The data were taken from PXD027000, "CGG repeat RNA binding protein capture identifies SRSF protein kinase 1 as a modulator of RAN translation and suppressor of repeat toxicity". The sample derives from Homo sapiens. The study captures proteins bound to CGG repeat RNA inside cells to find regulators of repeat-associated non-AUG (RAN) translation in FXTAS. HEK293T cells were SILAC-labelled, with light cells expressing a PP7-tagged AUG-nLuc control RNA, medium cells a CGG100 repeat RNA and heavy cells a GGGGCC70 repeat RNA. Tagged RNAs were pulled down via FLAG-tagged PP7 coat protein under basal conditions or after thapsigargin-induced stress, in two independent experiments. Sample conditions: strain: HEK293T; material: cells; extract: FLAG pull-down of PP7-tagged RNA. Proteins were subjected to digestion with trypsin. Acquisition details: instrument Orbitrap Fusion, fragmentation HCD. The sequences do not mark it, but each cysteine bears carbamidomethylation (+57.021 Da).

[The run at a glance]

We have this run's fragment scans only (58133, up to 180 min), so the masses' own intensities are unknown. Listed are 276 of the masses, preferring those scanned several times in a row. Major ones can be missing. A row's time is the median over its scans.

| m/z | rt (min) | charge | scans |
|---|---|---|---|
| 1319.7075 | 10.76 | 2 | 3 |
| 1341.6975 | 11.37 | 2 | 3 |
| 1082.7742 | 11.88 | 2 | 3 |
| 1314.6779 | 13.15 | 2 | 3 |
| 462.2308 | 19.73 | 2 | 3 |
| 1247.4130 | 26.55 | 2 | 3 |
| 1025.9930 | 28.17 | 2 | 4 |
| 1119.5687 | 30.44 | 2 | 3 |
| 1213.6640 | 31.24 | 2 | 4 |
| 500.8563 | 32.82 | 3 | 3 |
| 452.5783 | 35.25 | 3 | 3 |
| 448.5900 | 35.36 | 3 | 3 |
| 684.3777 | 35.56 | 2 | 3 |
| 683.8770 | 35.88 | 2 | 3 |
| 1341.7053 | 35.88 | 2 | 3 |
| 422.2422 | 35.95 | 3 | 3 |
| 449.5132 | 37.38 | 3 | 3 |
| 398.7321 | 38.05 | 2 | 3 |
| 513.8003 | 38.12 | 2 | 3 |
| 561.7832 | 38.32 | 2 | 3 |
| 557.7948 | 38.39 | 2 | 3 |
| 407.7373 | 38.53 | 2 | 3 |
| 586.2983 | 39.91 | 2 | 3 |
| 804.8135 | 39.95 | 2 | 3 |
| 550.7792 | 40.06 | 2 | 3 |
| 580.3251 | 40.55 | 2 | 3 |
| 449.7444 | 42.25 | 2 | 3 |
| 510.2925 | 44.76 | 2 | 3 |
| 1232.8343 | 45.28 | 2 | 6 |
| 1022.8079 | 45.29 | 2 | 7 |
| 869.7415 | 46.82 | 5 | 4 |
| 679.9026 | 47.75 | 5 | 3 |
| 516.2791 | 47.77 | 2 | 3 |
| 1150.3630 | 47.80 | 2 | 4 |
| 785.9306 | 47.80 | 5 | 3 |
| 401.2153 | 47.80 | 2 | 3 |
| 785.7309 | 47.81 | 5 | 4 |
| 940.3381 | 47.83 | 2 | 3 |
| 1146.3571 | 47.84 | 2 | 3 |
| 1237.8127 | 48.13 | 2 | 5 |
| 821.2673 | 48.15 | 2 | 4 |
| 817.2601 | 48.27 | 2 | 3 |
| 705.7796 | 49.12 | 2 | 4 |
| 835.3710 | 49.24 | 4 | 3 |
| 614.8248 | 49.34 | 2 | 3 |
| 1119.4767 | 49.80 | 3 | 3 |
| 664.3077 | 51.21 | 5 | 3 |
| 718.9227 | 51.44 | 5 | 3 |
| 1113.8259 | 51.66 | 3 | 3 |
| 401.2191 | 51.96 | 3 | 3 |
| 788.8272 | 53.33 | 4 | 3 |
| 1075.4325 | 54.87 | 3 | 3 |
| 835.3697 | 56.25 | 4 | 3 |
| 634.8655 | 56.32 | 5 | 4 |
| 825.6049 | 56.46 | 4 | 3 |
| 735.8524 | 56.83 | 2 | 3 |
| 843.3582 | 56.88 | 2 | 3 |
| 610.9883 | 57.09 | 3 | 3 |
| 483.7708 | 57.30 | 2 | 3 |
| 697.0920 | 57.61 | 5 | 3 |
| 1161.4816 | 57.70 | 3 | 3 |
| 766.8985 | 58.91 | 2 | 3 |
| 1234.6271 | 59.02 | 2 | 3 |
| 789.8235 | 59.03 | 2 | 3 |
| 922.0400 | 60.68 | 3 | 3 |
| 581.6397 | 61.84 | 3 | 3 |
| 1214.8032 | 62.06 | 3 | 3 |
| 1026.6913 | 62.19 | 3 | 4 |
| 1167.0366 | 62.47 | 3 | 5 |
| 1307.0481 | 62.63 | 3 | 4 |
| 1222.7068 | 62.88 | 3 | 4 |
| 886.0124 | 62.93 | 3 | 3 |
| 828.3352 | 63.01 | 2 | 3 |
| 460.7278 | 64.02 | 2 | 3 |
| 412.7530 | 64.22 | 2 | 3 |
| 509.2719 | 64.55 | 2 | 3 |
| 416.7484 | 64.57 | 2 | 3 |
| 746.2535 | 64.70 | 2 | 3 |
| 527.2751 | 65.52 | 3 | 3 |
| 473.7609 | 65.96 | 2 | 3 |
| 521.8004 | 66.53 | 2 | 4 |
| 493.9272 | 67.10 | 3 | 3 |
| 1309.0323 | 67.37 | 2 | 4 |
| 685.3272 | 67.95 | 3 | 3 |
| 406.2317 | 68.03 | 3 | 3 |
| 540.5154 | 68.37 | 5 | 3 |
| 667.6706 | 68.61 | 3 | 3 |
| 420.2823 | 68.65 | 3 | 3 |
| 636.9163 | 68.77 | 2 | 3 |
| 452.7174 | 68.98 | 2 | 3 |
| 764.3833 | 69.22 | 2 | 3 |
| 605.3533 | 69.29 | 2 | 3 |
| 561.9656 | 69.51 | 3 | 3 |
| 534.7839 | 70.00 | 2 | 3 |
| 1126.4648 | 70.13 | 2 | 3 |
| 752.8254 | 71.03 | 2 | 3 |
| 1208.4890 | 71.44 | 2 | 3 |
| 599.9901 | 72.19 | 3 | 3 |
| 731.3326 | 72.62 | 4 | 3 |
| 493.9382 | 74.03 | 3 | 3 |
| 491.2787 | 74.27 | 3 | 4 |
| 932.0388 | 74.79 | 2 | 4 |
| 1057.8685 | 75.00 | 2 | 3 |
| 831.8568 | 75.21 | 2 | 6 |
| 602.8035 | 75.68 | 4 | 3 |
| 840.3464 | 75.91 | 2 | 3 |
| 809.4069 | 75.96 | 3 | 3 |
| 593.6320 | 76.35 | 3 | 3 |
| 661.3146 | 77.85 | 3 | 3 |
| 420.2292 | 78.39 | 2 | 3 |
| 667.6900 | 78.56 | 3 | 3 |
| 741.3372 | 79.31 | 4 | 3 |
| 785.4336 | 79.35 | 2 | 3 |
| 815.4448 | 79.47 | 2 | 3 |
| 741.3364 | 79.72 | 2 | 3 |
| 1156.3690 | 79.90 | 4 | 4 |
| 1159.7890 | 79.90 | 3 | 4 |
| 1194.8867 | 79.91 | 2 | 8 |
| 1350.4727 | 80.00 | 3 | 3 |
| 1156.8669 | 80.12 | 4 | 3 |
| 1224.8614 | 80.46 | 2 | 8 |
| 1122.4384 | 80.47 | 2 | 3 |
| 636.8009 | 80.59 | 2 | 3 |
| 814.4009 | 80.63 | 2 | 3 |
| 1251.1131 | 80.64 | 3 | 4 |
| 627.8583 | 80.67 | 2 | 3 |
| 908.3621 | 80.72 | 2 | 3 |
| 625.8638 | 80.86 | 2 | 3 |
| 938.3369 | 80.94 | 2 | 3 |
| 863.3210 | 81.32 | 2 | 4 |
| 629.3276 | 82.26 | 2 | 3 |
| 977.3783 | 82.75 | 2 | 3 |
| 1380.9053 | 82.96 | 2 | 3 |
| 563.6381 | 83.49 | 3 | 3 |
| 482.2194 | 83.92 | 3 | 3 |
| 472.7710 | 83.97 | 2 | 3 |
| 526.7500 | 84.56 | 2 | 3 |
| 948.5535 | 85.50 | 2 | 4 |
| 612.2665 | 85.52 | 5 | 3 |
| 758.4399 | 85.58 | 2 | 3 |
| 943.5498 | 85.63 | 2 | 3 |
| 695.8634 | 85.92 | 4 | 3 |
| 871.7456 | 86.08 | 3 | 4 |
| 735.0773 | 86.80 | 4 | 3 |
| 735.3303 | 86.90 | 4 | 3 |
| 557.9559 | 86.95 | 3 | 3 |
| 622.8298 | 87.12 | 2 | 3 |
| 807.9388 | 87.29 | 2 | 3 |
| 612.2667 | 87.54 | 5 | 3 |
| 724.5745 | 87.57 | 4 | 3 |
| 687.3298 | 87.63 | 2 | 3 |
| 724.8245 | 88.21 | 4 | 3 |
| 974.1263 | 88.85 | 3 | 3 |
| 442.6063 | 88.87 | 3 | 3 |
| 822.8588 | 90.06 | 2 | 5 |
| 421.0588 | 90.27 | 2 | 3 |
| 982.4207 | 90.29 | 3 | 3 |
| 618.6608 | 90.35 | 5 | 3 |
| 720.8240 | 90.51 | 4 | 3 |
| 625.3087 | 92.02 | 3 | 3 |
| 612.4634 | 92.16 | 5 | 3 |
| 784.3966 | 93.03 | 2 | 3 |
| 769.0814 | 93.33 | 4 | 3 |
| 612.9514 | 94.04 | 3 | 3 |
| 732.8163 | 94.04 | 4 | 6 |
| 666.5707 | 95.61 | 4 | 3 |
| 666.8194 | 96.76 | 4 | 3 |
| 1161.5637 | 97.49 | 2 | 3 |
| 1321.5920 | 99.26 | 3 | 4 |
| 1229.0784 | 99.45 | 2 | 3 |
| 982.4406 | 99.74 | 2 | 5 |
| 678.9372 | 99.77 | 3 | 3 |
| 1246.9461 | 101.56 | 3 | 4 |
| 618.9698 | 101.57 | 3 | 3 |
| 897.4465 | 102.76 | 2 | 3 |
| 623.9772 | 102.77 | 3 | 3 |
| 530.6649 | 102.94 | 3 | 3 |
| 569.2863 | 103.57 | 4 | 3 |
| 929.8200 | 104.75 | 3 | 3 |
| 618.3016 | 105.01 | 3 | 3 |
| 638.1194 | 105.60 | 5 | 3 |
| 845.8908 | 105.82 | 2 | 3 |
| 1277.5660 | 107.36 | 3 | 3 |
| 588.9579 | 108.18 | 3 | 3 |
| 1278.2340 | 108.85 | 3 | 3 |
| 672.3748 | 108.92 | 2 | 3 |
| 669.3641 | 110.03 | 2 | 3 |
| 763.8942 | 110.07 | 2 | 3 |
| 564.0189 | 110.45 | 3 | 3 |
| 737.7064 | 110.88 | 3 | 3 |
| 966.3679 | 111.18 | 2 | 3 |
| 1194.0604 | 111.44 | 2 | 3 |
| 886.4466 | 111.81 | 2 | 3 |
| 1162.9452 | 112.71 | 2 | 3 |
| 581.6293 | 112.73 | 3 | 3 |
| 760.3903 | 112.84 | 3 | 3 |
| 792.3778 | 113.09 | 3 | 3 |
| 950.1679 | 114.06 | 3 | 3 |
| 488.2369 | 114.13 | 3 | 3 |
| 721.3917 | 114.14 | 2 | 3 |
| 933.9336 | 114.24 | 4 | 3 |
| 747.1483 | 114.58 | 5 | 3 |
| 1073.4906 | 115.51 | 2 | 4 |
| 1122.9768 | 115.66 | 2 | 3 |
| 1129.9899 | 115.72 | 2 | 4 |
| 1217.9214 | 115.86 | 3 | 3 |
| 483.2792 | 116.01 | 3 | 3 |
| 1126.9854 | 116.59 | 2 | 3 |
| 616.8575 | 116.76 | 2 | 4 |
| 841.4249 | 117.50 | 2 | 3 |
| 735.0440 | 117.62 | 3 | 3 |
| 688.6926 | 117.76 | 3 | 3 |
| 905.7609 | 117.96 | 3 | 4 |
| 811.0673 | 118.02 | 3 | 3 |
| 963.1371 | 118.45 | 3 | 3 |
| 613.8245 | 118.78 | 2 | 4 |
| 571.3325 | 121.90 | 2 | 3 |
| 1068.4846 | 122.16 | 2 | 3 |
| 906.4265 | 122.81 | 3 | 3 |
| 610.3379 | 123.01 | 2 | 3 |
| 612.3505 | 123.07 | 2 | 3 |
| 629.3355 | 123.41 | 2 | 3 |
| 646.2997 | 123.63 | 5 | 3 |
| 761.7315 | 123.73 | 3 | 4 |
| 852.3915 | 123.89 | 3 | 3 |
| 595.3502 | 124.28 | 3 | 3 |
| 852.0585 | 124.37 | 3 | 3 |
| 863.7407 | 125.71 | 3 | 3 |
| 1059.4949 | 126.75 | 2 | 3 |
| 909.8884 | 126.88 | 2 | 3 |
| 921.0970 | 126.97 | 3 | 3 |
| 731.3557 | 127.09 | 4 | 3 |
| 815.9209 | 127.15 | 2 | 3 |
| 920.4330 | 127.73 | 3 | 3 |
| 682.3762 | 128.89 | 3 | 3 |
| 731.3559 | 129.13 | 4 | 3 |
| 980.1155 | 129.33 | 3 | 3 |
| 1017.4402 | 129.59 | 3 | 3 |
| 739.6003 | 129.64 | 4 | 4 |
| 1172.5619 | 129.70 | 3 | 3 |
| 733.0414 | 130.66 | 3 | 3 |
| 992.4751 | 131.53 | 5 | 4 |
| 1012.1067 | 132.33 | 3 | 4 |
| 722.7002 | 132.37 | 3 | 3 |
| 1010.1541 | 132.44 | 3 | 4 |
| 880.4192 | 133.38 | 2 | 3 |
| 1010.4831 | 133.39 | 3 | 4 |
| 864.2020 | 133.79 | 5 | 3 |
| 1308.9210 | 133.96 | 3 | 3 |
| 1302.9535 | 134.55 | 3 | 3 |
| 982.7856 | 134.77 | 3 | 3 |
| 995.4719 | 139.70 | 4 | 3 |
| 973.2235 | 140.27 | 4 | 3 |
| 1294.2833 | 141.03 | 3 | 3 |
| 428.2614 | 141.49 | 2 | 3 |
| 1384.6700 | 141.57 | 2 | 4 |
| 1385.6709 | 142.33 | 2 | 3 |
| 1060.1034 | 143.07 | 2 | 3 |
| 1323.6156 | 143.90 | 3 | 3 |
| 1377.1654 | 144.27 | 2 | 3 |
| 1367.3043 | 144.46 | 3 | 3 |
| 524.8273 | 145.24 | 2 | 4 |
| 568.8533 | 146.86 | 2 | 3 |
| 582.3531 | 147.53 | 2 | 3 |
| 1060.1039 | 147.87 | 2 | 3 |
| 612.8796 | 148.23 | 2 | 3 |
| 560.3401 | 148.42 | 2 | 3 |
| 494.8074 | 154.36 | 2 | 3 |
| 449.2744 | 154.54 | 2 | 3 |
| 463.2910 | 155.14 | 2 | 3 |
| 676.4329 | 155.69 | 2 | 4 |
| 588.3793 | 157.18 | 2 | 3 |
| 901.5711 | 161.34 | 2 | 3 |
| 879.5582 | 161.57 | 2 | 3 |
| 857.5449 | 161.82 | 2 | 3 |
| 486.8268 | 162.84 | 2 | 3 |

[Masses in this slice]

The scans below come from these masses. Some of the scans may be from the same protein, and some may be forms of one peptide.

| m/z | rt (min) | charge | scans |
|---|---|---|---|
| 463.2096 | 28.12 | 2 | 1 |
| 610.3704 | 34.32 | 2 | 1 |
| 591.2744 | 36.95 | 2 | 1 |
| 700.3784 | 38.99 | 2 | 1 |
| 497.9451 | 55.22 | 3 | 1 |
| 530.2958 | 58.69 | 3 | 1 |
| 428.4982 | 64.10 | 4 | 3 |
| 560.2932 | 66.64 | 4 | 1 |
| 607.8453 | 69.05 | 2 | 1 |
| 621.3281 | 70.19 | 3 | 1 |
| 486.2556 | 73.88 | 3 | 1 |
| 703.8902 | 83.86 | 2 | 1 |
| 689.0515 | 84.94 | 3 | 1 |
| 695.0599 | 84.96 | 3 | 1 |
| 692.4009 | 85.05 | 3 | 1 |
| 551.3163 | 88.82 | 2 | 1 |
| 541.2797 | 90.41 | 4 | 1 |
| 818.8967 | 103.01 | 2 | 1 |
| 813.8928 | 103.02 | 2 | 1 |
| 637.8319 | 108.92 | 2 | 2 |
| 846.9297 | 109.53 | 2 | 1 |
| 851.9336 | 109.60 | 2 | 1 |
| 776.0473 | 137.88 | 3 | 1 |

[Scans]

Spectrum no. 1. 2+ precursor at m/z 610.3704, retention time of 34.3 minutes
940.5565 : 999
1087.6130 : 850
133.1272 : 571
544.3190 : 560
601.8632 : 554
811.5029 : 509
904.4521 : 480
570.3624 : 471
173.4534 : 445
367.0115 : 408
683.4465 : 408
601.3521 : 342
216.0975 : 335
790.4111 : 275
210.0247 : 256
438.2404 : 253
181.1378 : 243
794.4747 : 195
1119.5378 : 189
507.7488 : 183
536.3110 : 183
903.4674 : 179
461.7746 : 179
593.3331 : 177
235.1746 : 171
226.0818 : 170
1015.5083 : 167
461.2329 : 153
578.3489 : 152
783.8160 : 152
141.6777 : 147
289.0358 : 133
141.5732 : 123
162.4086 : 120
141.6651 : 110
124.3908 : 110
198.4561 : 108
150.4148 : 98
Proposed sequence: K[Label:2H(4)]FEQLK[Label:2H(4)]QER[Label:13C(6)]
Reliability: 0.99
Source protein: Polyadenylate-binding protein 4 (PABPC4, Q13310)
Assignments:
181.1378,y1
438.2404,y3
461.7746,y7-H2O(2+)
544.3190,y8(2+)
570.3624,y4
601.8632,p-NH3(2+)
683.4465,y5
794.4747,y6-NH3
811.5029,y6
940.5565,y7
1087.6130,y8

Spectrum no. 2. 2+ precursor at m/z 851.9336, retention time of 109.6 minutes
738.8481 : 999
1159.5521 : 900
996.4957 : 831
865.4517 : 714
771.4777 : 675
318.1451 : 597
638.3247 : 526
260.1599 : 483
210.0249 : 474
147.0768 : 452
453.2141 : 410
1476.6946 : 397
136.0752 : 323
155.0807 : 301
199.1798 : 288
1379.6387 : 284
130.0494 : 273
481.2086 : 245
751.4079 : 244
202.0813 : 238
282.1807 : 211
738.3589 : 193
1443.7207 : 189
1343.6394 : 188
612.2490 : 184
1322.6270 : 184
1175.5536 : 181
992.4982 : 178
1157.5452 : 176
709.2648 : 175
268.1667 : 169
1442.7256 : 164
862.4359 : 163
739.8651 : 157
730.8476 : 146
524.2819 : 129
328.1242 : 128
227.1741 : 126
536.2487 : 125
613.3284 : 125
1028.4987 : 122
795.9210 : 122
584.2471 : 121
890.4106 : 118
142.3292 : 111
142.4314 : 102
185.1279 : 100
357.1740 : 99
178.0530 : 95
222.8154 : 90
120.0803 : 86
Proposed sequence: LLPGYYMNLNQNPR[Label:13C(6)15N(4)]
Reliability: 0.99
Source protein: Phosphatidylinositol 4-phosphate 5-kinase type-1 alpha (PIP5K1A, Q99755) (or a close relative)
Assignments:
136.0752,Y immonium
155.0807,internal PG
185.1279,y1
199.1798,a2
227.1741,b2
268.1667,internal LPG
282.1807,y2
318.1451,internal PGY
481.2086,internal PGYY
524.2819,y4
612.2490,internal PGYYM
638.3247,y5
738.8481,y12(2+)
751.4079,y6
865.4517,y7
996.4957,y8
1159.5521,y9
1322.6270,y10
1379.6387,y11
1476.6946,y12

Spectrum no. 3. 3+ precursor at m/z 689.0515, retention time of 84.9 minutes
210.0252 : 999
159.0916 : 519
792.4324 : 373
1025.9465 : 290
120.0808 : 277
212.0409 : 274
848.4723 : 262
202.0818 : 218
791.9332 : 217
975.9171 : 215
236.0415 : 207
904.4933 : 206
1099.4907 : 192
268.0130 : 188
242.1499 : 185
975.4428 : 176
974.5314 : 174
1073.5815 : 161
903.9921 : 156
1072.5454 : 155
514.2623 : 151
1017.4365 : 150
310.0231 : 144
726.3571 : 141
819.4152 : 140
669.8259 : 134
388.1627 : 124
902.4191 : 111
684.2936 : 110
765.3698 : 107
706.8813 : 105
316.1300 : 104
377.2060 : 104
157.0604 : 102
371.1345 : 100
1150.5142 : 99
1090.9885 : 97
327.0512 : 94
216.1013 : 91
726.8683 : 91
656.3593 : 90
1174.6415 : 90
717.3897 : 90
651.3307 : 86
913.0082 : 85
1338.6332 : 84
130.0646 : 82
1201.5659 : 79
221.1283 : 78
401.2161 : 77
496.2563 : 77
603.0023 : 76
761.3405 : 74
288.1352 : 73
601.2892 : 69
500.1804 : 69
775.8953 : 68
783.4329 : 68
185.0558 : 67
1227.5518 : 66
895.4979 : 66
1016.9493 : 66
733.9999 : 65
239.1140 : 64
Proposed sequence: GAIQLGITHTVGSLSTKPER
Reliability: 0.99
Source protein: Phosphatidylinositol 4-phosphate 5-kinase type-1 alpha (PIP5K1A, Q99755)
Assignments:
242.1499,b3
401.2161,y3
656.3593,y12(2+)
706.8813,y13(2+)
717.3897,y6
783.4329,y15-NH3(2+)
791.9332,y15(2+)
792.4324,y15(2+) isotope
848.4723,y16(2+)
903.9921,y17-NH3(2+)
904.4933,y17-NH3(2+) isotope
974.5314,y9
1073.5815,y10
1174.6415,y11

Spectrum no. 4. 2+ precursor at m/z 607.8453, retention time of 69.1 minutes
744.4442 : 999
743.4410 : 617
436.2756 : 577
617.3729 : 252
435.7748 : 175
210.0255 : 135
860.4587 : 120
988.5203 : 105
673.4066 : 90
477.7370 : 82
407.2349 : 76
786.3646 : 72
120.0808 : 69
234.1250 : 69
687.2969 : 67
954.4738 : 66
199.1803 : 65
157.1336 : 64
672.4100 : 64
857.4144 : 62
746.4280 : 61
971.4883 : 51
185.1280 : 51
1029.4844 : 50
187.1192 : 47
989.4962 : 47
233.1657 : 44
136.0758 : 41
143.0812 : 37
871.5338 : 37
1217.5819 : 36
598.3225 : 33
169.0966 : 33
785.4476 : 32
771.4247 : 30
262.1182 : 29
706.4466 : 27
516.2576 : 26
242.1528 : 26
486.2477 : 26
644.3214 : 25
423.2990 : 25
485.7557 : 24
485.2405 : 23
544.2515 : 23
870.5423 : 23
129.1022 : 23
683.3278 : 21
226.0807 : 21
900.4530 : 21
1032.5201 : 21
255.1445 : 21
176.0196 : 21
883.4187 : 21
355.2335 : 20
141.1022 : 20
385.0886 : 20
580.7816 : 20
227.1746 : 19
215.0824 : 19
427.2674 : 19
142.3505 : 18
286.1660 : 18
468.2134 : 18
Proposed sequence: ILQNEPLPER[Label:13C(6)]
Reliability: 0.99
Source protein: Double-stranded RNA-binding protein Staufen homolog 1 (STAU1, O95793)
Assignments:
199.1803,a2
227.1746,b2
355.2335,b3
407.2349,y3
485.7557,y8-H2O(2+)
486.2477,y8-NH3(2+)
598.3225,b5
617.3729,y5
746.4280,y6
860.4587,y7
971.4883,y8-NH3
988.5203,y8

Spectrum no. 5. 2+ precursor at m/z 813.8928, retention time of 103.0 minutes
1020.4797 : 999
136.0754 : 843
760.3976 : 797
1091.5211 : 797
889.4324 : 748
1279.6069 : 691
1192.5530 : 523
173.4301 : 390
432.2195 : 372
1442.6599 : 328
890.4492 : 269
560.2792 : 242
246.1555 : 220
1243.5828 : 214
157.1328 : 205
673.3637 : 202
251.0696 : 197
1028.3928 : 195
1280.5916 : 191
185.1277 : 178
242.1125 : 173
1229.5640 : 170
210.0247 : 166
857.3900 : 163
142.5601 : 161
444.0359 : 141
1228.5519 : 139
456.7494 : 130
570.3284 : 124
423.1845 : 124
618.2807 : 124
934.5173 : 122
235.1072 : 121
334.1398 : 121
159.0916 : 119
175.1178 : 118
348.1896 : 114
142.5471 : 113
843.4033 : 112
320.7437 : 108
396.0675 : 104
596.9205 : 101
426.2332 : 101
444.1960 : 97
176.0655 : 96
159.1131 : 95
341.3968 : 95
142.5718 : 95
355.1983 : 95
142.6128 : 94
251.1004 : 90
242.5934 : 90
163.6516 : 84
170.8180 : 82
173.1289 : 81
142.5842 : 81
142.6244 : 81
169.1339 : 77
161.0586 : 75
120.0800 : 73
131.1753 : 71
Proposed sequence: ALYSTAMESIQGEAR
Reliability: 0.99
Source protein: Phosphatidylinositol 4-phosphate 5-kinase type-1 alpha (PIP5K1A, Q99755) (or a close relative)
Assignments:
136.0754,Y immonium
157.1328,a2
175.1178,y1
185.1277,b2
246.1555,y2
251.1004,internal YS
348.1896,b3
423.1845,internal YSTA
432.2195,y4
560.2792,y5
673.3637,y6
760.3976,y7
889.4324,y8
1020.4797,y9
1091.5211,y10
1192.5530,y11
1279.6069,y12
1442.6599,y13

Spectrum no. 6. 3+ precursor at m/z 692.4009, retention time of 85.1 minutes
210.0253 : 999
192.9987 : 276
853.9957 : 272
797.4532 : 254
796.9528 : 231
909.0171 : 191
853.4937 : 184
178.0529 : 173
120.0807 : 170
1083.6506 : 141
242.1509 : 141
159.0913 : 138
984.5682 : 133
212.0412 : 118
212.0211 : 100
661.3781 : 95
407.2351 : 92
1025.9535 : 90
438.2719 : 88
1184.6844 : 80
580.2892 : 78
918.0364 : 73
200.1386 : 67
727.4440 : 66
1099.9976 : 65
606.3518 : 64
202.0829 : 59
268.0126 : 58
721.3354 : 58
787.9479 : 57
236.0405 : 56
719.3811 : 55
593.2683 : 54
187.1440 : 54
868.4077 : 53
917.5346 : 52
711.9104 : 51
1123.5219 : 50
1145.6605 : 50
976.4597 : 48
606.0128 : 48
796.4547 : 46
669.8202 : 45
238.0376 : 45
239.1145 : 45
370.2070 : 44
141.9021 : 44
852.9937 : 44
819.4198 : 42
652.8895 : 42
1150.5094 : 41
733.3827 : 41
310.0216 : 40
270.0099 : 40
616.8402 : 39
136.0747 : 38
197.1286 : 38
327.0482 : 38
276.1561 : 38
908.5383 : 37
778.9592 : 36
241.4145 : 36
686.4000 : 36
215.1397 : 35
Compared with scan 3, the neutral mass is about 10.05 Da heavier. Shared peaks include scan 3's b3. Moved by the same mass, divided by the ion's charge: scan 3's y6 to 727.4440, y9 to 984.5682, y10 to 1083.6506, y11 to 1184.6844, y12(2+) to 661.3781.
Proposed sequence: GAIQLGITHTVGSLSTK[Label:2H(4)]PER[Label:13C(6)]
Reliability: 0.99
Source protein: Phosphatidylinositol 4-phosphate 5-kinase type-1 alpha (PIP5K1A, Q99755)
Assignments:
242.1509,b3
370.2070,b4
407.2351,y3
661.3781,y12(2+)
686.4000,p-H2O(3+)
711.9104,y13(2+)
727.4440,y6
787.9479,y15-H2O(2+)
796.9528,y15(2+)
797.4532,y15(2+) isotope
853.4937,y16(2+)
853.9957,y16(2+) isotope
909.0171,y17-NH3(2+)
917.5346,y17(2+)
918.0364,y17(2+) isotope
984.5682,y9
1083.6506,y10
1184.6844,y11

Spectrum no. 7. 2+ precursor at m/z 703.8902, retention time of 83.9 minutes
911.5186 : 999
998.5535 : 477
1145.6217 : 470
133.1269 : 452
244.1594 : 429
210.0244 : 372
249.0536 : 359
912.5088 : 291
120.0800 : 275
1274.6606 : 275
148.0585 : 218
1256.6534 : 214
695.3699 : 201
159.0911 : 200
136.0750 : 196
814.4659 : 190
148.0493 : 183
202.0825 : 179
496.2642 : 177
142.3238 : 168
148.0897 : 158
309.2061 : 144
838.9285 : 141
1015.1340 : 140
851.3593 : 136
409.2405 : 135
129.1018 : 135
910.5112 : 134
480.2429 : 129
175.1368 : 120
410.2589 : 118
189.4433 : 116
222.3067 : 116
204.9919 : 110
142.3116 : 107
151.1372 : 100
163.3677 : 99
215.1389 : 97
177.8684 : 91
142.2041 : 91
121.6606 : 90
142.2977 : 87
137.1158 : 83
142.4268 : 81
Proposed sequence: K[Label:2H(4)]EFSPFGSITSAK[Label:2H(4)]
Reliability: 0.99
Source protein: Polyadenylate-binding protein 4 (PABPC4, Q13310)
Assignments:
120.0800,F immonium
133.1269,y1-H2O
151.1372,y1
215.1389,internal IT
244.1594,b2-H2O
309.2061,y3
409.2405,b3
410.2589,y4
814.4659,y8
911.5186,y9
998.5535,y10
1145.6217,y11
1256.6534,b12
1274.6606,y12

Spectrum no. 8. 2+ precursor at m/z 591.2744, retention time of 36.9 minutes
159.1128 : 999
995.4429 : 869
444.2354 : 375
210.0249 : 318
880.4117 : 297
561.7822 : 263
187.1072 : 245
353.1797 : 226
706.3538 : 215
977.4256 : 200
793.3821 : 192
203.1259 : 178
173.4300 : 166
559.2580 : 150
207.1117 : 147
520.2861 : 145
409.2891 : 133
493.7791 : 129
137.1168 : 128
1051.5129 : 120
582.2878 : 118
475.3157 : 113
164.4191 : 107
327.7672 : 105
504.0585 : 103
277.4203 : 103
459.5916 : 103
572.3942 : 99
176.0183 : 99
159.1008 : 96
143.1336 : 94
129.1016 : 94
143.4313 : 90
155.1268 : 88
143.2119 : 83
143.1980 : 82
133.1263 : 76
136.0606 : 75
Proposed sequence: SVDSSGETTYK[Label:13C(6)15N(2)]
Reliability: 0.99
Source protein: Phosphatidylinositol 4-phosphate 5-kinase type-1 alpha (PIP5K1A, Q99755)
Assignments:
137.1168,y1-H2O
155.1268,y1
159.1128,a2
187.1072,b2
520.2861,y4
706.3538,y6
793.3821,y7
880.4117,y8
977.4256,y9-H2O
995.4429,y9

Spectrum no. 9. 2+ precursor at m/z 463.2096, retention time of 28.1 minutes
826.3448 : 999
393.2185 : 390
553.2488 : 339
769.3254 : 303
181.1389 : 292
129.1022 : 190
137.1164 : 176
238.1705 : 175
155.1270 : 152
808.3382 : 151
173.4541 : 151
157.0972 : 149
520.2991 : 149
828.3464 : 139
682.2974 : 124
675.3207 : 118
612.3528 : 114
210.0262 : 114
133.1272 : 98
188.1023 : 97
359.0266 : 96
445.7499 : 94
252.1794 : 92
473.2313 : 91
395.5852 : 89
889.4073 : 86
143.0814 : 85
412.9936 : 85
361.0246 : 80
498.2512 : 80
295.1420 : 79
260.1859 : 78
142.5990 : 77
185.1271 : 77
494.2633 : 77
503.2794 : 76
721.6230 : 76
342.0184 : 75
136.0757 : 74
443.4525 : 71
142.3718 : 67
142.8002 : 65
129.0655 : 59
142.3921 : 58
Proposed sequence: VGSECPDR[Label:13C(6)]
Reliability: 0.99
Source protein: a variant or close relative of Polyadenylate-binding protein 4 (PABPC4, Q13310)
Assignments:
129.1022,a2
157.0972,b2
181.1389,y1
393.2185,y3
553.2488,y4
682.2974,y5
769.3254,y6
808.3382,y7-H2O
826.3448,y7

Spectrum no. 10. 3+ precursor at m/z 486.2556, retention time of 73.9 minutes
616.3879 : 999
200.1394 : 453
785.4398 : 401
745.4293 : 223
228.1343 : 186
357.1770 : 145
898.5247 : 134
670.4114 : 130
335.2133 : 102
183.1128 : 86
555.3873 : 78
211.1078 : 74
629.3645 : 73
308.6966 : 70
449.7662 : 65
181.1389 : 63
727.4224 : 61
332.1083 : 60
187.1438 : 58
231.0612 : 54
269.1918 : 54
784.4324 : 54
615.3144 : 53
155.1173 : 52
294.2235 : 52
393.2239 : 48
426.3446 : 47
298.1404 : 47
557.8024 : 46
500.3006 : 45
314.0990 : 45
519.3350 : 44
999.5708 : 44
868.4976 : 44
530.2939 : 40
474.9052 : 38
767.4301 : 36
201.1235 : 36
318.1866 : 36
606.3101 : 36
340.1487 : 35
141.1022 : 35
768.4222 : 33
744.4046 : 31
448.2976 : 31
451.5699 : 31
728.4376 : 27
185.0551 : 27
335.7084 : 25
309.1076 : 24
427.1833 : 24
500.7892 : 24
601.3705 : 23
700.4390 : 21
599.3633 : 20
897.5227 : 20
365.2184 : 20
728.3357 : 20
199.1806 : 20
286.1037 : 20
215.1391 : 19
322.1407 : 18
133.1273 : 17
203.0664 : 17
Proposed sequence: NLDDTIDDEK[Label:2H(4)]LR[Label:13C(6)]
Reliability: 0.99
Source protein: Polyadenylate-binding protein 4 (PABPC4, Q13310) (or a close relative)
Assignments:
181.1389,y1
187.1438,internal TI-CO
200.1394,a2
203.0664,internal DD-CO
211.1078,b2-NH3
215.1391,internal TI
228.1343,b2
231.0612,internal DD
269.1918,y4-H2O(2+)
294.2235,y2
314.0990,internal DDT-H2O
332.1083,internal DDT
335.7084,y5(2+)
393.2239,y6(2+)
426.3446,y3
449.7662,y7(2+)
555.3873,y4
557.8024,y9(2+)
606.3101,y10-H2O(2+)
615.3144,y10(2+)
670.4114,y5
767.4301,y6-H2O
785.4398,y6
898.5247,y7
999.5708,y8

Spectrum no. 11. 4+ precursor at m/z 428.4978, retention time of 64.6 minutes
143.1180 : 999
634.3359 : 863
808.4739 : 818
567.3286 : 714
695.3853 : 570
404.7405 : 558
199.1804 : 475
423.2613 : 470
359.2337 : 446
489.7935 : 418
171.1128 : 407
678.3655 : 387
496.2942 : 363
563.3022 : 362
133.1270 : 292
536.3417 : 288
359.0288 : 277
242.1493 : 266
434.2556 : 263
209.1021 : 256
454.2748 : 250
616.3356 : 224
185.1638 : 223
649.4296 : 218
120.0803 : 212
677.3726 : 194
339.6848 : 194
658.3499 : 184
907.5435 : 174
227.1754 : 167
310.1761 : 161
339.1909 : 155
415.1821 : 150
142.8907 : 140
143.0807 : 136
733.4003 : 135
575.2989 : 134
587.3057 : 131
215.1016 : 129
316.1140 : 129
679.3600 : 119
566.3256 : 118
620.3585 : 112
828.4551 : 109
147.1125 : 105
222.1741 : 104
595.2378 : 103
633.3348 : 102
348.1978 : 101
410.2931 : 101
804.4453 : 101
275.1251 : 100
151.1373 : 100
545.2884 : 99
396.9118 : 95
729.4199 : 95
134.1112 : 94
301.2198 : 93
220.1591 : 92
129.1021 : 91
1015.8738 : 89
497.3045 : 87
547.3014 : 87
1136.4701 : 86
Proposed sequence: SK[Label:2H(4)]VDEAVAVLQAHHAK[Label:2H(4)]
Reliability: 0.99
Source protein: Polyadenylate-binding protein 4 (PABPC4, Q13310)
Assignments:
133.1270,y1-H2O
134.1112,y1-NH3
143.1180,internal AV-CO
151.1373,y1
171.1128,internal AV
209.1021,internal AH
215.1016,internal VD
220.1591,b2
222.1741,y2
242.1493,internal LQ
275.1251,internal HH
301.2198,b3-H2O
316.1140,internal DEA
339.6848,y6-NH3(2+)
348.1978,y6(2+)
359.2337,y3
404.7405,y7(2+)
415.1821,internal VDEA
434.2556,b4
454.2748,y8(2+)
489.7935,y9(2+)
496.2942,y4
545.2884,b5-H2O
563.3022,b5
566.3256,y11-NH3(2+)
567.3286,y5
634.3359,b6
678.3655,y6-NH3
695.3853,y6
733.4003,b7
804.4453,b8
808.4739,y7
907.5435,y8

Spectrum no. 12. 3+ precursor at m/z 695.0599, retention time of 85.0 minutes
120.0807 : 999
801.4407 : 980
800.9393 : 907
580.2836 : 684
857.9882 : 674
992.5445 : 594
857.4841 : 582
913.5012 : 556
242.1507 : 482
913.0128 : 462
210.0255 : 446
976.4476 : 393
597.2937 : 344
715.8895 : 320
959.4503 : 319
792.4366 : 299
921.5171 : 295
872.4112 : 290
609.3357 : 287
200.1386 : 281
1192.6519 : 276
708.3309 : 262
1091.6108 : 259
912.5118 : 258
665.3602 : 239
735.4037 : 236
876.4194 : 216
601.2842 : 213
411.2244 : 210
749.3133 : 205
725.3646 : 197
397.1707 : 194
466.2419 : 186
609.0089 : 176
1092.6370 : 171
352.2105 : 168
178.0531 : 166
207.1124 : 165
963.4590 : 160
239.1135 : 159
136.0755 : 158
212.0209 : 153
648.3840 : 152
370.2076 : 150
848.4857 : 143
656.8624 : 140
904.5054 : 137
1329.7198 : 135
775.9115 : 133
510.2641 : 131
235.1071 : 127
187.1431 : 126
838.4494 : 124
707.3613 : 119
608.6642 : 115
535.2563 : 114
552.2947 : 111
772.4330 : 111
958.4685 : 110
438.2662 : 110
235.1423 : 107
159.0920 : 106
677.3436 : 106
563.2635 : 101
Against scan 3, this peptide measures about 18.03 Da heavier. Recurring here: that scan's b3. Moved by the same mass, divided by the ion's charge: that scan's y6 to 735.4037, y11 to 1192.6519, y12(2+) to 665.3602, y13(2+) to 715.8895, y15(2+) to 800.9393.
Proposed sequence: GAIQLGITHTVGSLSTK[Label:13C(6)15N(2)]PER[Label:13C(6)15N(4)]
Reliability: 0.99
Source protein: Phosphatidylinositol 4-phosphate 5-kinase type-1 alpha (PIP5K1A, Q99755)
Assignments:
242.1507,b3
370.2076,b4
411.2244,y3
609.3357,b13-H2O(2+)
648.3840,y5
656.8624,y12-NH3(2+)
665.3602,y12(2+)
715.8895,y13(2+)
735.4037,y6
772.4330,y14(2+)
792.4366,y15-NH3(2+)
800.9393,y15(2+)
801.4407,y15(2+) isotope
848.4857,y7
857.4841,y16(2+)
857.9882,y16(2+) isotope
912.5118,y17-H2O(2+)
913.0128,y17-NH3(2+)
921.5171,y17(2+)
992.5445,b10
1091.6108,b11
1192.6519,y11
1329.7198,y12

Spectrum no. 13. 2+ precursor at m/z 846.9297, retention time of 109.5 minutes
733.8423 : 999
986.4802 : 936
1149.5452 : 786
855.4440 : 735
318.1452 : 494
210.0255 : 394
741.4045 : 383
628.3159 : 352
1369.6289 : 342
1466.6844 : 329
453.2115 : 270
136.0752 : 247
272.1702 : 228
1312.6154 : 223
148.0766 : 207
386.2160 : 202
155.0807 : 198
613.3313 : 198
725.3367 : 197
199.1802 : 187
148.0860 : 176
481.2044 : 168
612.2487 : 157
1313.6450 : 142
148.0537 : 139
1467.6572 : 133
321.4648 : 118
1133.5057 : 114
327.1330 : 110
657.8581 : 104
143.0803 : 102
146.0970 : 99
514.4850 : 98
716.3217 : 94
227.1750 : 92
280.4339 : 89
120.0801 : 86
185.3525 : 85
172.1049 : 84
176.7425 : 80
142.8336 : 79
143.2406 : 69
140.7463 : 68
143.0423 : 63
Relative to scan 2, this peptide measures about 10.01 Da lighter. Recurring here: scan 2's b2. Shifted by that mass: that scan's y2 to 272.1702, y5 to 628.3159, y6 to 741.4045, y7 to 855.4440, y8 to 986.4802.
Proposed sequence: LLPGYYMNLNQNPR
Reliability: 0.99
Source protein: Phosphatidylinositol 4-phosphate 5-kinase type-1 alpha (PIP5K1A, Q99755) (or a close relative)
Assignments:
136.0752,Y immonium
155.0807,internal PG
199.1802,a2
227.1750,b2
272.1702,y2
318.1452,internal PGY
327.1330,internal YY
386.2160,y3
481.2044,internal PGYY
612.2487,internal PGYYM
628.3159,y5
725.3367,y12-NH3(2+)
733.8423,y12(2+)
741.4045,y6
855.4440,y7
986.4802,y8
1149.5452,y9
1312.6154,y10
1369.6289,y11
1466.6844,y12

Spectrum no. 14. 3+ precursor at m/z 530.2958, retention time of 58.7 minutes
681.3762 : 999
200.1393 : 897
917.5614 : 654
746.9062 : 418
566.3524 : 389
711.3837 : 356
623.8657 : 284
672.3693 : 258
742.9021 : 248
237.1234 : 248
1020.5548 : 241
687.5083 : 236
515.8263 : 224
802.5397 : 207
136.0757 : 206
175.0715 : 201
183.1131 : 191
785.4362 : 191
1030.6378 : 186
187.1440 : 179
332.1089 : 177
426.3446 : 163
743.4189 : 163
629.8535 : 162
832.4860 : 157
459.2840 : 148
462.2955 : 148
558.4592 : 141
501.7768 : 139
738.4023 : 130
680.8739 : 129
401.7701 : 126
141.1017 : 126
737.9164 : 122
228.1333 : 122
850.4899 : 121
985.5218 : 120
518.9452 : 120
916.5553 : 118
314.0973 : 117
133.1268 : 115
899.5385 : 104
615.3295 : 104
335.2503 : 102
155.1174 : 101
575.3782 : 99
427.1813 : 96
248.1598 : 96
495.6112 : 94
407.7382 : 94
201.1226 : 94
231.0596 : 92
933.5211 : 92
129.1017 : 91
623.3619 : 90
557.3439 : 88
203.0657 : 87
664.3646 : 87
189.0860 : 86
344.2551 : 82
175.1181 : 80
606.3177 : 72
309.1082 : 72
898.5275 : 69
Compared with scan 10, this peptide measures about 132.12 Da heavier. Shared peaks include scan 10's b2. Shifted by that mass, divided by the ion's charge: that scan's y2 to 426.3446 (y3 here), y3 to 558.4592 (y4 here), y4 to 687.5083 (y5 here), y5 to 802.5397 (y6 here), y5(2+) to 401.7701 (y6(2+) here).
Proposed sequence: NLDDTIDDEK[Label:2H(4)]LR[Label:13C(6)]K[Label:2H(4)]
Reliability: 0.99
Source protein: Polyadenylate-binding protein 4 (PABPC4, Q13310)
Assignments:
133.1268,y1-H2O
200.1393,a2
203.0657,internal DD-CO
228.1333,b2
231.0596,internal DD
314.0973,internal DDT-H2O
332.1089,internal DDT
335.2503,y5-H2O(2+)
344.2551,y5(2+)
401.7701,y6(2+)
426.3446,y3
459.2840,y7(2+)
515.8263,y8(2+)
557.3439,y9-H2O(2+)
558.4592,y4
566.3524,y9(2+)
623.8657,y10(2+)
672.3693,y11-H2O(2+)
681.3762,y11(2+)
687.5083,y5
737.9164,y12(2+)
802.5397,y6
899.5385,y7-H2O
917.5614,y7
1030.6378,y8

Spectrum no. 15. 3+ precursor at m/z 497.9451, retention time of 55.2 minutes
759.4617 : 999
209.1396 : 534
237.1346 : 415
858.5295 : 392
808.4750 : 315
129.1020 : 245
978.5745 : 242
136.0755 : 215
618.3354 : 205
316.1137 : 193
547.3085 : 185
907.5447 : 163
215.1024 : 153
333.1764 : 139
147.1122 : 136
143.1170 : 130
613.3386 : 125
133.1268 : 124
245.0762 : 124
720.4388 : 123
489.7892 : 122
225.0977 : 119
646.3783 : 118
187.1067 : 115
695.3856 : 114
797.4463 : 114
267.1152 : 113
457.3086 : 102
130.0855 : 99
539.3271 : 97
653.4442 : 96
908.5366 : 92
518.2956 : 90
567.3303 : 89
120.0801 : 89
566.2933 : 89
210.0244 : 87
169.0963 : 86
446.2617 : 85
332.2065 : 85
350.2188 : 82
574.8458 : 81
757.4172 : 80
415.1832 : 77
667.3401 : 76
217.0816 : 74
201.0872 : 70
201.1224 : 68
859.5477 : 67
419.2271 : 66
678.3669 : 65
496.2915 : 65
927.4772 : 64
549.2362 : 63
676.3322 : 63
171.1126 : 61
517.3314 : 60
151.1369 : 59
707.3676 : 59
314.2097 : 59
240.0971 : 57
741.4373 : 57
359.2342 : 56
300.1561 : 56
Relative to scan 11, this peptide measures about 219.15 Da lighter. Shared peaks include scan 11's y1, y3, y4, y5, y6, y7, y8 and y9(2+). Moved by the same mass: scan 11's b4 to 215.1024 (b2 here), b6 to 415.1832 (b4 here).
Proposed sequence: VDEAVAVLQAHHAK[Label:2H(4)]
Reliability: 0.99
Source protein: Polyadenylate-binding protein 4 (PABPC4, Q13310)
Assignments:
133.1268,y1-H2O
151.1369,y1
187.1067,a2
215.1024,b2
300.1561,internal EAV
316.1137,internal DEA
359.2342,y3
415.1832,b4
489.7892,y9(2+)
496.2915,y4
539.3271,y10(2+)
567.3303,y5
574.8458,y11(2+)
678.3669,y6-NH3
695.3856,y6
797.4463,b8
808.4750,y7
907.5447,y8
978.5745,y9

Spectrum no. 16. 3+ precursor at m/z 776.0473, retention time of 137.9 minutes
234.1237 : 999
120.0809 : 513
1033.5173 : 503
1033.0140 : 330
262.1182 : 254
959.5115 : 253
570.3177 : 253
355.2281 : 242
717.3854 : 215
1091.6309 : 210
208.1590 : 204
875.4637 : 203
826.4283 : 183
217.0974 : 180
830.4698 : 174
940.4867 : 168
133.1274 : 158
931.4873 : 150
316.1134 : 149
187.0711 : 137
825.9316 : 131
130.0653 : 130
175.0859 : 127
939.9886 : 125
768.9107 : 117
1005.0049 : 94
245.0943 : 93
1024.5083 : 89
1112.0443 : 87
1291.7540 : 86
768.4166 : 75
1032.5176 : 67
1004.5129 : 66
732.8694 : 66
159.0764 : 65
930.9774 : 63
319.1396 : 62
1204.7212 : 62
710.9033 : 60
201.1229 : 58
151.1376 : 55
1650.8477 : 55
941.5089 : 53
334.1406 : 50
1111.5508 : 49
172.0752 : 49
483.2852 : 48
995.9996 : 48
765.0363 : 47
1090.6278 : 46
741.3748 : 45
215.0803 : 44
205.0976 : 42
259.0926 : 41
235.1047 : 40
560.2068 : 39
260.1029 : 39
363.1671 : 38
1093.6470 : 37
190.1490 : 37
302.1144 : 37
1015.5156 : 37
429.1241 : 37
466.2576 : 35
Proposed sequence: NFGEEVDDESLK[Label:2H(4)]ELFSQFGK[Label:2H(4)]
Reliability: 0.99
Source protein: Polyadenylate-binding protein 4 (PABPC4, Q13310)
Assignments:
120.0809,F immonium
133.1274,y1-H2O
151.1376,y1
159.0764,internal GE-CO
187.0711,internal GE
190.1490,y2-H2O
201.1229,internal SL
205.0976,internal FG
208.1590,y2
234.1237,a2
245.0943,b2-NH3
259.0926,internal EE
262.1182,b2
302.1144,b3-NH3
316.1134,internal GEE
319.1396,b3
334.1406,internal FGE
355.2281,y3
363.1671,internal FSQ
466.2576,y4-NH3
483.2852,y4
570.3177,y5
710.9033,y12(2+)
717.3854,y6
768.4166,y13(2+)
825.9316,y14(2+)
826.4283,y14(2+) isotope
830.4698,y7
875.4637,y15(2+)
930.9774,y16-H2O(2+)
939.9886,y16(2+)
940.4867,y16(2+) isotope
941.5089,y8-H2O
959.5115,y8
995.9996,y17-NH3(2+)
1004.5129,y17(2+)
1024.5083,y18-NH3(2+)
1033.0140,y18(2+)
1033.5173,y18(2+) isotope
1091.6309,y9
1204.7212,y10
1291.7540,y11
1650.8477,y14

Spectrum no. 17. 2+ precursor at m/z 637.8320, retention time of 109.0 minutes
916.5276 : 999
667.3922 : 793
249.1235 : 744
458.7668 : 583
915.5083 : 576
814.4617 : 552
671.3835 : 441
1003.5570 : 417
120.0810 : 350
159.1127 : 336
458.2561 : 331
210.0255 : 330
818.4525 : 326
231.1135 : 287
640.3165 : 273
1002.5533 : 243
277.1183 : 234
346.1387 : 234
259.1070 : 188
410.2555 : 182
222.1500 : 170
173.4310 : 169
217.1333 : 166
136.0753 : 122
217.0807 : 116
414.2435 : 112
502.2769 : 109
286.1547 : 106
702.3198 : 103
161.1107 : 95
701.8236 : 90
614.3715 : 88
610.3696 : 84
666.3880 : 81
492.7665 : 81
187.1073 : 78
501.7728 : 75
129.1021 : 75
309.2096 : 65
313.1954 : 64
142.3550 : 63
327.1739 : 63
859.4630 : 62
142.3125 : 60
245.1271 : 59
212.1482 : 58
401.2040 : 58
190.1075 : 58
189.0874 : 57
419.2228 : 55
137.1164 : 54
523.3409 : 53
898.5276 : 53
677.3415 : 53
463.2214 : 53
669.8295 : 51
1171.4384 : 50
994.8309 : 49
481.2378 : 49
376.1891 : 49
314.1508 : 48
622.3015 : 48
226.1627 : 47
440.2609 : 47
Relative to scan 7, this peptide measures about 132.12 Da lighter. Shared peaks include scan 7's y3, y4 and y8. Moved by the same mass: that scan's b3 to 277.1183 (b2 here).
Proposed sequence: EFSPFGSITSAK[Label:2H(4)]
Reliability: 0.99
Source protein: Polyadenylate-binding protein 4 (PABPC4, Q13310)
Assignments:
120.0810,F immonium
249.1235,a2
259.1070,b2-H2O
277.1183,b2
309.2096,y3
346.1387,b3-H2O
410.2555,y4
523.3409,y5
610.3696,y6
667.3922,y7
814.4617,y8

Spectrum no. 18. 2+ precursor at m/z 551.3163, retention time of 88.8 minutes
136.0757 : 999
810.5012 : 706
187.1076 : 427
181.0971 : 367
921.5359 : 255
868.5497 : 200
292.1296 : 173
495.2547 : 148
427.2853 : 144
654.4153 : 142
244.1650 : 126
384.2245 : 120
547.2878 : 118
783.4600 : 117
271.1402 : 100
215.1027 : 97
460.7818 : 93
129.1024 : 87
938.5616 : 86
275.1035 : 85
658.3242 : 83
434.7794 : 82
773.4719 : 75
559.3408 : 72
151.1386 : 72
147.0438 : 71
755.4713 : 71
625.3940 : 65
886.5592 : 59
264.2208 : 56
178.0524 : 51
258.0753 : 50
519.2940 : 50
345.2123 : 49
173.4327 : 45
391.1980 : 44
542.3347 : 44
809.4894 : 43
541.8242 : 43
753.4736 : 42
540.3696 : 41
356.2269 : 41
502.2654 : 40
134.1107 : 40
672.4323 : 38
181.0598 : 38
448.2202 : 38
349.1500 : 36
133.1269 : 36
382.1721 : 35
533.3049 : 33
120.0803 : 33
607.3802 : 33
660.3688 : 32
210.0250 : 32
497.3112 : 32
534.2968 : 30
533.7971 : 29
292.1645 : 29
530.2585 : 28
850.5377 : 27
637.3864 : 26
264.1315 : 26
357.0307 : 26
Proposed sequence: YQGVNLYIK[Label:2H(4)]
Reliability: 0.99
Source protein: Polyadenylate-binding protein 4 (PABPC4, Q13310)
Assignments:
133.1269,y1-H2O
134.1107,y1-NH3
136.0757,Y immonium
151.1386,y1
264.1315,a2
264.2208,y2
271.1402,internal GVN
275.1035,b2-NH3
292.1296,b2
349.1500,b3
384.2245,internal GVNL
391.1980,internal NLY
427.2853,y3
448.2202,b4
540.3696,y4
637.3864,y5-NH3
654.4153,y5
658.3242,b6-NH3
753.4736,y6
810.5012,y7
921.5359,y8-NH3
938.5616,y8

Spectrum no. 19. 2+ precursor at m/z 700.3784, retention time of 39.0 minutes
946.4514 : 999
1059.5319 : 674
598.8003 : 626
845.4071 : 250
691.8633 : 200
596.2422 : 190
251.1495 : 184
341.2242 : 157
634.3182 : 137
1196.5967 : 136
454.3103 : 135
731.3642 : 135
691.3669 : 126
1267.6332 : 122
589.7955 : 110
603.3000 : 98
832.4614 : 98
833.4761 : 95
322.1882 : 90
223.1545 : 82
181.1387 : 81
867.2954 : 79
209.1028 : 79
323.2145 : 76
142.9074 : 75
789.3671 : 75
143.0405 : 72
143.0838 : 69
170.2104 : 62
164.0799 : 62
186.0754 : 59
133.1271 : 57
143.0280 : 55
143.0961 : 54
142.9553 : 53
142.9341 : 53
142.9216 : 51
Proposed sequence: K[Label:2H(4)]AHLTNQYMQR[Label:13C(6)]
Reliability: 0.99
Source protein: Polyadenylate-binding protein 4 (PABPC4, Q13310)
Assignments:
181.1387,y1
209.1028,internal AH
223.1545,internal HL-CO
251.1495,internal HL
322.1882,internal AHL
323.2145,b3-H2O
341.2242,b3
454.3103,b4
589.7955,y9-H2O(2+)
598.8003,y9(2+)
603.3000,y4
634.3182,y10(2+)
691.3669,p-H2O(2+)
691.8633,p-NH3(2+)
731.3642,y5
845.4071,y6
946.4514,y7
1059.5319,y8
1196.5967,y9
1267.6332,y10

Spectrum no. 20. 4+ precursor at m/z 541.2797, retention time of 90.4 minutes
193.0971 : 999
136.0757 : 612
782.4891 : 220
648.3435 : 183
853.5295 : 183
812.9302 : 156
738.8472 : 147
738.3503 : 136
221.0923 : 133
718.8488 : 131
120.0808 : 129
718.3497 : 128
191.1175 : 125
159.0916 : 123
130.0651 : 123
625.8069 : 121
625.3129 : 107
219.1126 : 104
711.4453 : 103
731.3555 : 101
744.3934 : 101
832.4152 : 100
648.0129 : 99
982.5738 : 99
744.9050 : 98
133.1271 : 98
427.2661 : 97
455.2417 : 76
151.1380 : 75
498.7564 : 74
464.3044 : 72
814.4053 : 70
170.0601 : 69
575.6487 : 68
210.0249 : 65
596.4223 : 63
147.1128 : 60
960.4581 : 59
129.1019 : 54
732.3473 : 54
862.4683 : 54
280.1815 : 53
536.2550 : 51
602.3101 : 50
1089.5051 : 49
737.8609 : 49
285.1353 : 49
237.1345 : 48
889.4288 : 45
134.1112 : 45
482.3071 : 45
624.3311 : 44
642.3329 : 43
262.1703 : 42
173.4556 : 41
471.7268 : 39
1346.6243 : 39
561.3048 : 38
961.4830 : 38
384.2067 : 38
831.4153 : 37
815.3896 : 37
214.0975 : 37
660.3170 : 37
Proposed sequence: GYAFVHFETQEAADK[Label:2H(4)]AIEK[Label:2H(4)]
Reliability: 0.99
Source protein: Polyadenylate-binding protein 4 (PABPC4, Q13310)
Assignments:
120.0808,F immonium
133.1271,y1-H2O
134.1112,y1-NH3
136.0757,Y immonium
151.1380,y1
191.1175,internal AF-CO
193.0971,a2
219.1126,internal AF
221.0923,b2
237.1345,internal VH
262.1703,y2-H2O
280.1815,y2
285.1353,internal HF
384.2067,internal FVH
427.2661,y8(2+)
455.2417,internal AFVH
464.3044,y4
596.4223,y5
624.3311,y16(3+)
648.0129,y17(3+)
648.3435,y17(3+) isotope
711.4453,y6
744.3934,y13(2+)
782.4891,y7
812.9302,y14(2+)
853.5295,y8
862.4683,y15(2+)
982.5738,y9

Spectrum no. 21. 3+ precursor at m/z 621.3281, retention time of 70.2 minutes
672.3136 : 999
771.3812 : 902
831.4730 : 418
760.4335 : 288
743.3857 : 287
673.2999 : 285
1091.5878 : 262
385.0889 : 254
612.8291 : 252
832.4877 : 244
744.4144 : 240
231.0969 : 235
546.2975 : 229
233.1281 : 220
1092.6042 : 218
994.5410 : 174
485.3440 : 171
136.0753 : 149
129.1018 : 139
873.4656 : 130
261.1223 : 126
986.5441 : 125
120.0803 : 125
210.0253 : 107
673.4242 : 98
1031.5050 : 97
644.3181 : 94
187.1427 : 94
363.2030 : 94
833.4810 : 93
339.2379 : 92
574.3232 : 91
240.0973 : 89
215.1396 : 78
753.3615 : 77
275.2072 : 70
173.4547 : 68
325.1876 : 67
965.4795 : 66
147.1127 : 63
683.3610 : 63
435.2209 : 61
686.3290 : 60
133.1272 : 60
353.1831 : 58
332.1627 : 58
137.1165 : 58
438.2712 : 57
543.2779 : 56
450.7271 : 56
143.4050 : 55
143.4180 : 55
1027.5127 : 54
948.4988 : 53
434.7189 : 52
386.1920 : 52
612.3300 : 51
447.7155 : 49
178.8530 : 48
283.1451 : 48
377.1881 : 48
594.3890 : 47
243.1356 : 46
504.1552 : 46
Proposed sequence: RPMASEVPYASGMPIKK
Reliability: 0.99
Source protein: a variant or close relative of Phosphatidylinositol 4-phosphate 5-kinase type-1 alpha (PIP5K1A, Q99755)
Assignments:
129.1018,y1-H2O
136.0753,Y immonium
147.1127,y1
233.1281,internal PY-CO
261.1223,internal PY
275.2072,y2
332.1627,internal PYA
339.2379,internal PIK
377.1881,b7-H2O(2+)
386.1920,b7(2+)
434.7189,b8(2+)
485.3440,y4
543.2779,b5
546.2975,y10(2+)
644.3181,a6
672.3136,b6
743.3857,a7
753.3615,b7-H2O
760.4335,y7
771.3812,b7
831.4730,y8
994.5410,y9
1031.5050,b9
1091.5878,y10

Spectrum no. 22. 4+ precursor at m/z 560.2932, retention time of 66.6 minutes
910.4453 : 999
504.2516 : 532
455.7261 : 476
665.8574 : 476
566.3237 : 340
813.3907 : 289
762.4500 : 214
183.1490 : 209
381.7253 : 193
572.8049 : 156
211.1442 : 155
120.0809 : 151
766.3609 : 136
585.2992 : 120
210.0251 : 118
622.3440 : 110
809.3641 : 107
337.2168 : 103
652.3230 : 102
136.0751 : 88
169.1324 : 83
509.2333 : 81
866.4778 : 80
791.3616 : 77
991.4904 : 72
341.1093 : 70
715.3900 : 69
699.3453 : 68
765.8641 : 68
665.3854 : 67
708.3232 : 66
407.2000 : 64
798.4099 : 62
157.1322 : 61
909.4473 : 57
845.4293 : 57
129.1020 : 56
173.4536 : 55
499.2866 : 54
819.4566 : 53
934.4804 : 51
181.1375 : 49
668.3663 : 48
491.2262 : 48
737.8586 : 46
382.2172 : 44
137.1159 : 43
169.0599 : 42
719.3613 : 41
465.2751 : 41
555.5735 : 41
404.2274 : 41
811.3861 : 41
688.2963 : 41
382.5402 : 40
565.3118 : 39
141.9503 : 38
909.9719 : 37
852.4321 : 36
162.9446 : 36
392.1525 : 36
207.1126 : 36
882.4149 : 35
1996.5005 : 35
Proposed sequence: ALVHDGDTVSVHR[Label:13C(6)]PGFYAER[Label:13C(6)]
Reliability: 0.90
Source protein: Phosphatidylinositol 4-phosphate 5-kinase type-1 alpha (PIP5K1A, Q99755)
Assignments:
120.0809,F immonium
136.0751,Y immonium
157.1322,a2
181.1375,y1
572.8049,y9(2+)
622.3440,y10(2+)
652.3230,y17(3+)
665.8574,y11(2+)
708.3232,b7
715.3900,y12(2+)
791.3616,b8-H2O
809.3641,b8
845.4293,y7
909.4473,y16(2+)

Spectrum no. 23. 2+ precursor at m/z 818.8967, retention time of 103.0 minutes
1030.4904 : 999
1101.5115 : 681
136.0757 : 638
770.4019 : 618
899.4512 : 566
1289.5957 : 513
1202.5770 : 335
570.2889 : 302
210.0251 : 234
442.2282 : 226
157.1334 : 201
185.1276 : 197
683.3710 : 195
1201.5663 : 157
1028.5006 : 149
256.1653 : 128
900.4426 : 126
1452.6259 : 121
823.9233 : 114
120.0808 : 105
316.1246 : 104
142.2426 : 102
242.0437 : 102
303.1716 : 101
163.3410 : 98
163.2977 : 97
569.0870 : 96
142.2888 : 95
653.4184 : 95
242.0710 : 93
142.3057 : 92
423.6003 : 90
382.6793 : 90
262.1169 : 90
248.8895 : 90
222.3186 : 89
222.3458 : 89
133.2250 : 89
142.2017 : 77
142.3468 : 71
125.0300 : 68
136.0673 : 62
Against scan 5, this peptide measures about 10.01 Da heavier. Shared peaks include that scan's b2. Moved by the same mass: that scan's y2 to 256.1653, y4 to 442.2282, y5 to 570.2889, y6 to 683.3710, y7 to 770.4019.
Proposed sequence: ALYSTAMESIQGEAR[Label:13C(6)15N(4)]
Reliability: 0.99
Source protein: Phosphatidylinositol 4-phosphate 5-kinase type-1 alpha (PIP5K1A, Q99755) (or a close relative)
Assignments:
136.0757,Y immonium
157.1334,a2
185.1276,b2
256.1653,y2
442.2282,y4
570.2889,y5
683.3710,y6
770.4019,y7
899.4512,y8
1030.4904,y9
1101.5115,y10
1202.5770,y11
1289.5957,y12

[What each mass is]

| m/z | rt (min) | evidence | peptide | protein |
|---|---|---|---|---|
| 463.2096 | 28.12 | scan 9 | VGSECPDR[Label:13C(6)] | a variant or close relative of PABPC4 |
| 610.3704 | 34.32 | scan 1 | K[Label:2H(4)]FEQLK[Label:2H(4)]QER[Label:13C(6)] | PABPC4 |
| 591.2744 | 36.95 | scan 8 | SVDSSGETTYK[Label:13C(6)15N(2)] | PIP5K1A |
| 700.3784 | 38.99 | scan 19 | K[Label:2H(4)]AHLTNQYMQR[Label:13C(6)] | PABPC4 |
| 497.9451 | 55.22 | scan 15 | VDEAVAVLQAHHAK[Label:2H(4)] | PABPC4 |
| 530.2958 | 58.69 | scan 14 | NLDDTIDDEK[Label:2H(4)]LR[Label:13C(6)]K[Label:2H(4)] | PABPC4 |
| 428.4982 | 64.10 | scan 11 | SK[Label:2H(4)]VDEAVAVLQAHHAK[Label:2H(4)] | PABPC4 |
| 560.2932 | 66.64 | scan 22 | ALVHDGDTVSVHR[Label:13C(6)]PGFYAER[Label:13C(6)] | PIP5K1A |
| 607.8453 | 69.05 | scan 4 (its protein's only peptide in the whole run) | ILQNEPLPER[Label:13C(6)] | STAU1 (rests on one peptide) |
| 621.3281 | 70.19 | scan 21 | RPMASEVPYASGMPIKK | a variant or close relative of PIP5K1A |
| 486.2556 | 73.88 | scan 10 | NLDDTIDDEK[Label:2H(4)]LR[Label:13C(6)] | PABPC4 (or a close relative) |
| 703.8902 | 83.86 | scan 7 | K[Label:2H(4)]EFSPFGSITSAK[Label:2H(4)] | PABPC4 |
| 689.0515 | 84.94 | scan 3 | GAIQLGITHTVGSLSTKPER | PIP5K1A |
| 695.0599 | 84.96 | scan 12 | GAIQLGITHTVGSLSTK[Label:13C(6)15N(2)]PER[Label:13C(6)15N(4)] | PIP5K1A |
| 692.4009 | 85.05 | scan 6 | GAIQLGITHTVGSLSTK[Label:2H(4)]PER[Label:13C(6)] | PIP5K1A |
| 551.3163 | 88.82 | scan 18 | YQGVNLYIK[Label:2H(4)] | PABPC4 |
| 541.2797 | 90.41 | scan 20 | GYAFVHFETQEAADK[Label:2H(4)]AIEK[Label:2H(4)] | PABPC4 |
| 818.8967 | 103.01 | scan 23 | ALYSTAMESIQGEAR[Label:13C(6)15N(4)] | PIP5K1A (or a close relative) |
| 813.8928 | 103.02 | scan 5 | ALYSTAMESIQGEAR | PIP5K1A (or a close relative) |
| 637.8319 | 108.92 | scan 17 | EFSPFGSITSAK[Label:2H(4)] | PABPC4 |
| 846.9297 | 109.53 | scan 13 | LLPGYYMNLNQNPR | PIP5K1A (or a close relative) |
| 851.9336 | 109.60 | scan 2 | LLPGYYMNLNQNPR[Label:13C(6)15N(4)] | PIP5K1A (or a close relative) |
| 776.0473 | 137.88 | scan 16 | NFGEEVDDESLK[Label:2H(4)]ELFSQFGK[Label:2H(4)] | PABPC4 |

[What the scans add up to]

- Scans 1, 7, 9, 10, 11, 14, 15, 16, 17, 18, 19 and 20: 12 peptides of Polyadenylate-binding protein 4 (PABPC4, Q13310) or of its close relatives.
- Scans 2, 3, 5, 6, 8, 12, 13, 21, 22 and 23: 6 peptides of Phosphatidylinositol 4-phosphate 5-kinase type-1 alpha (PIP5K1A, Q99755) or of its close relatives.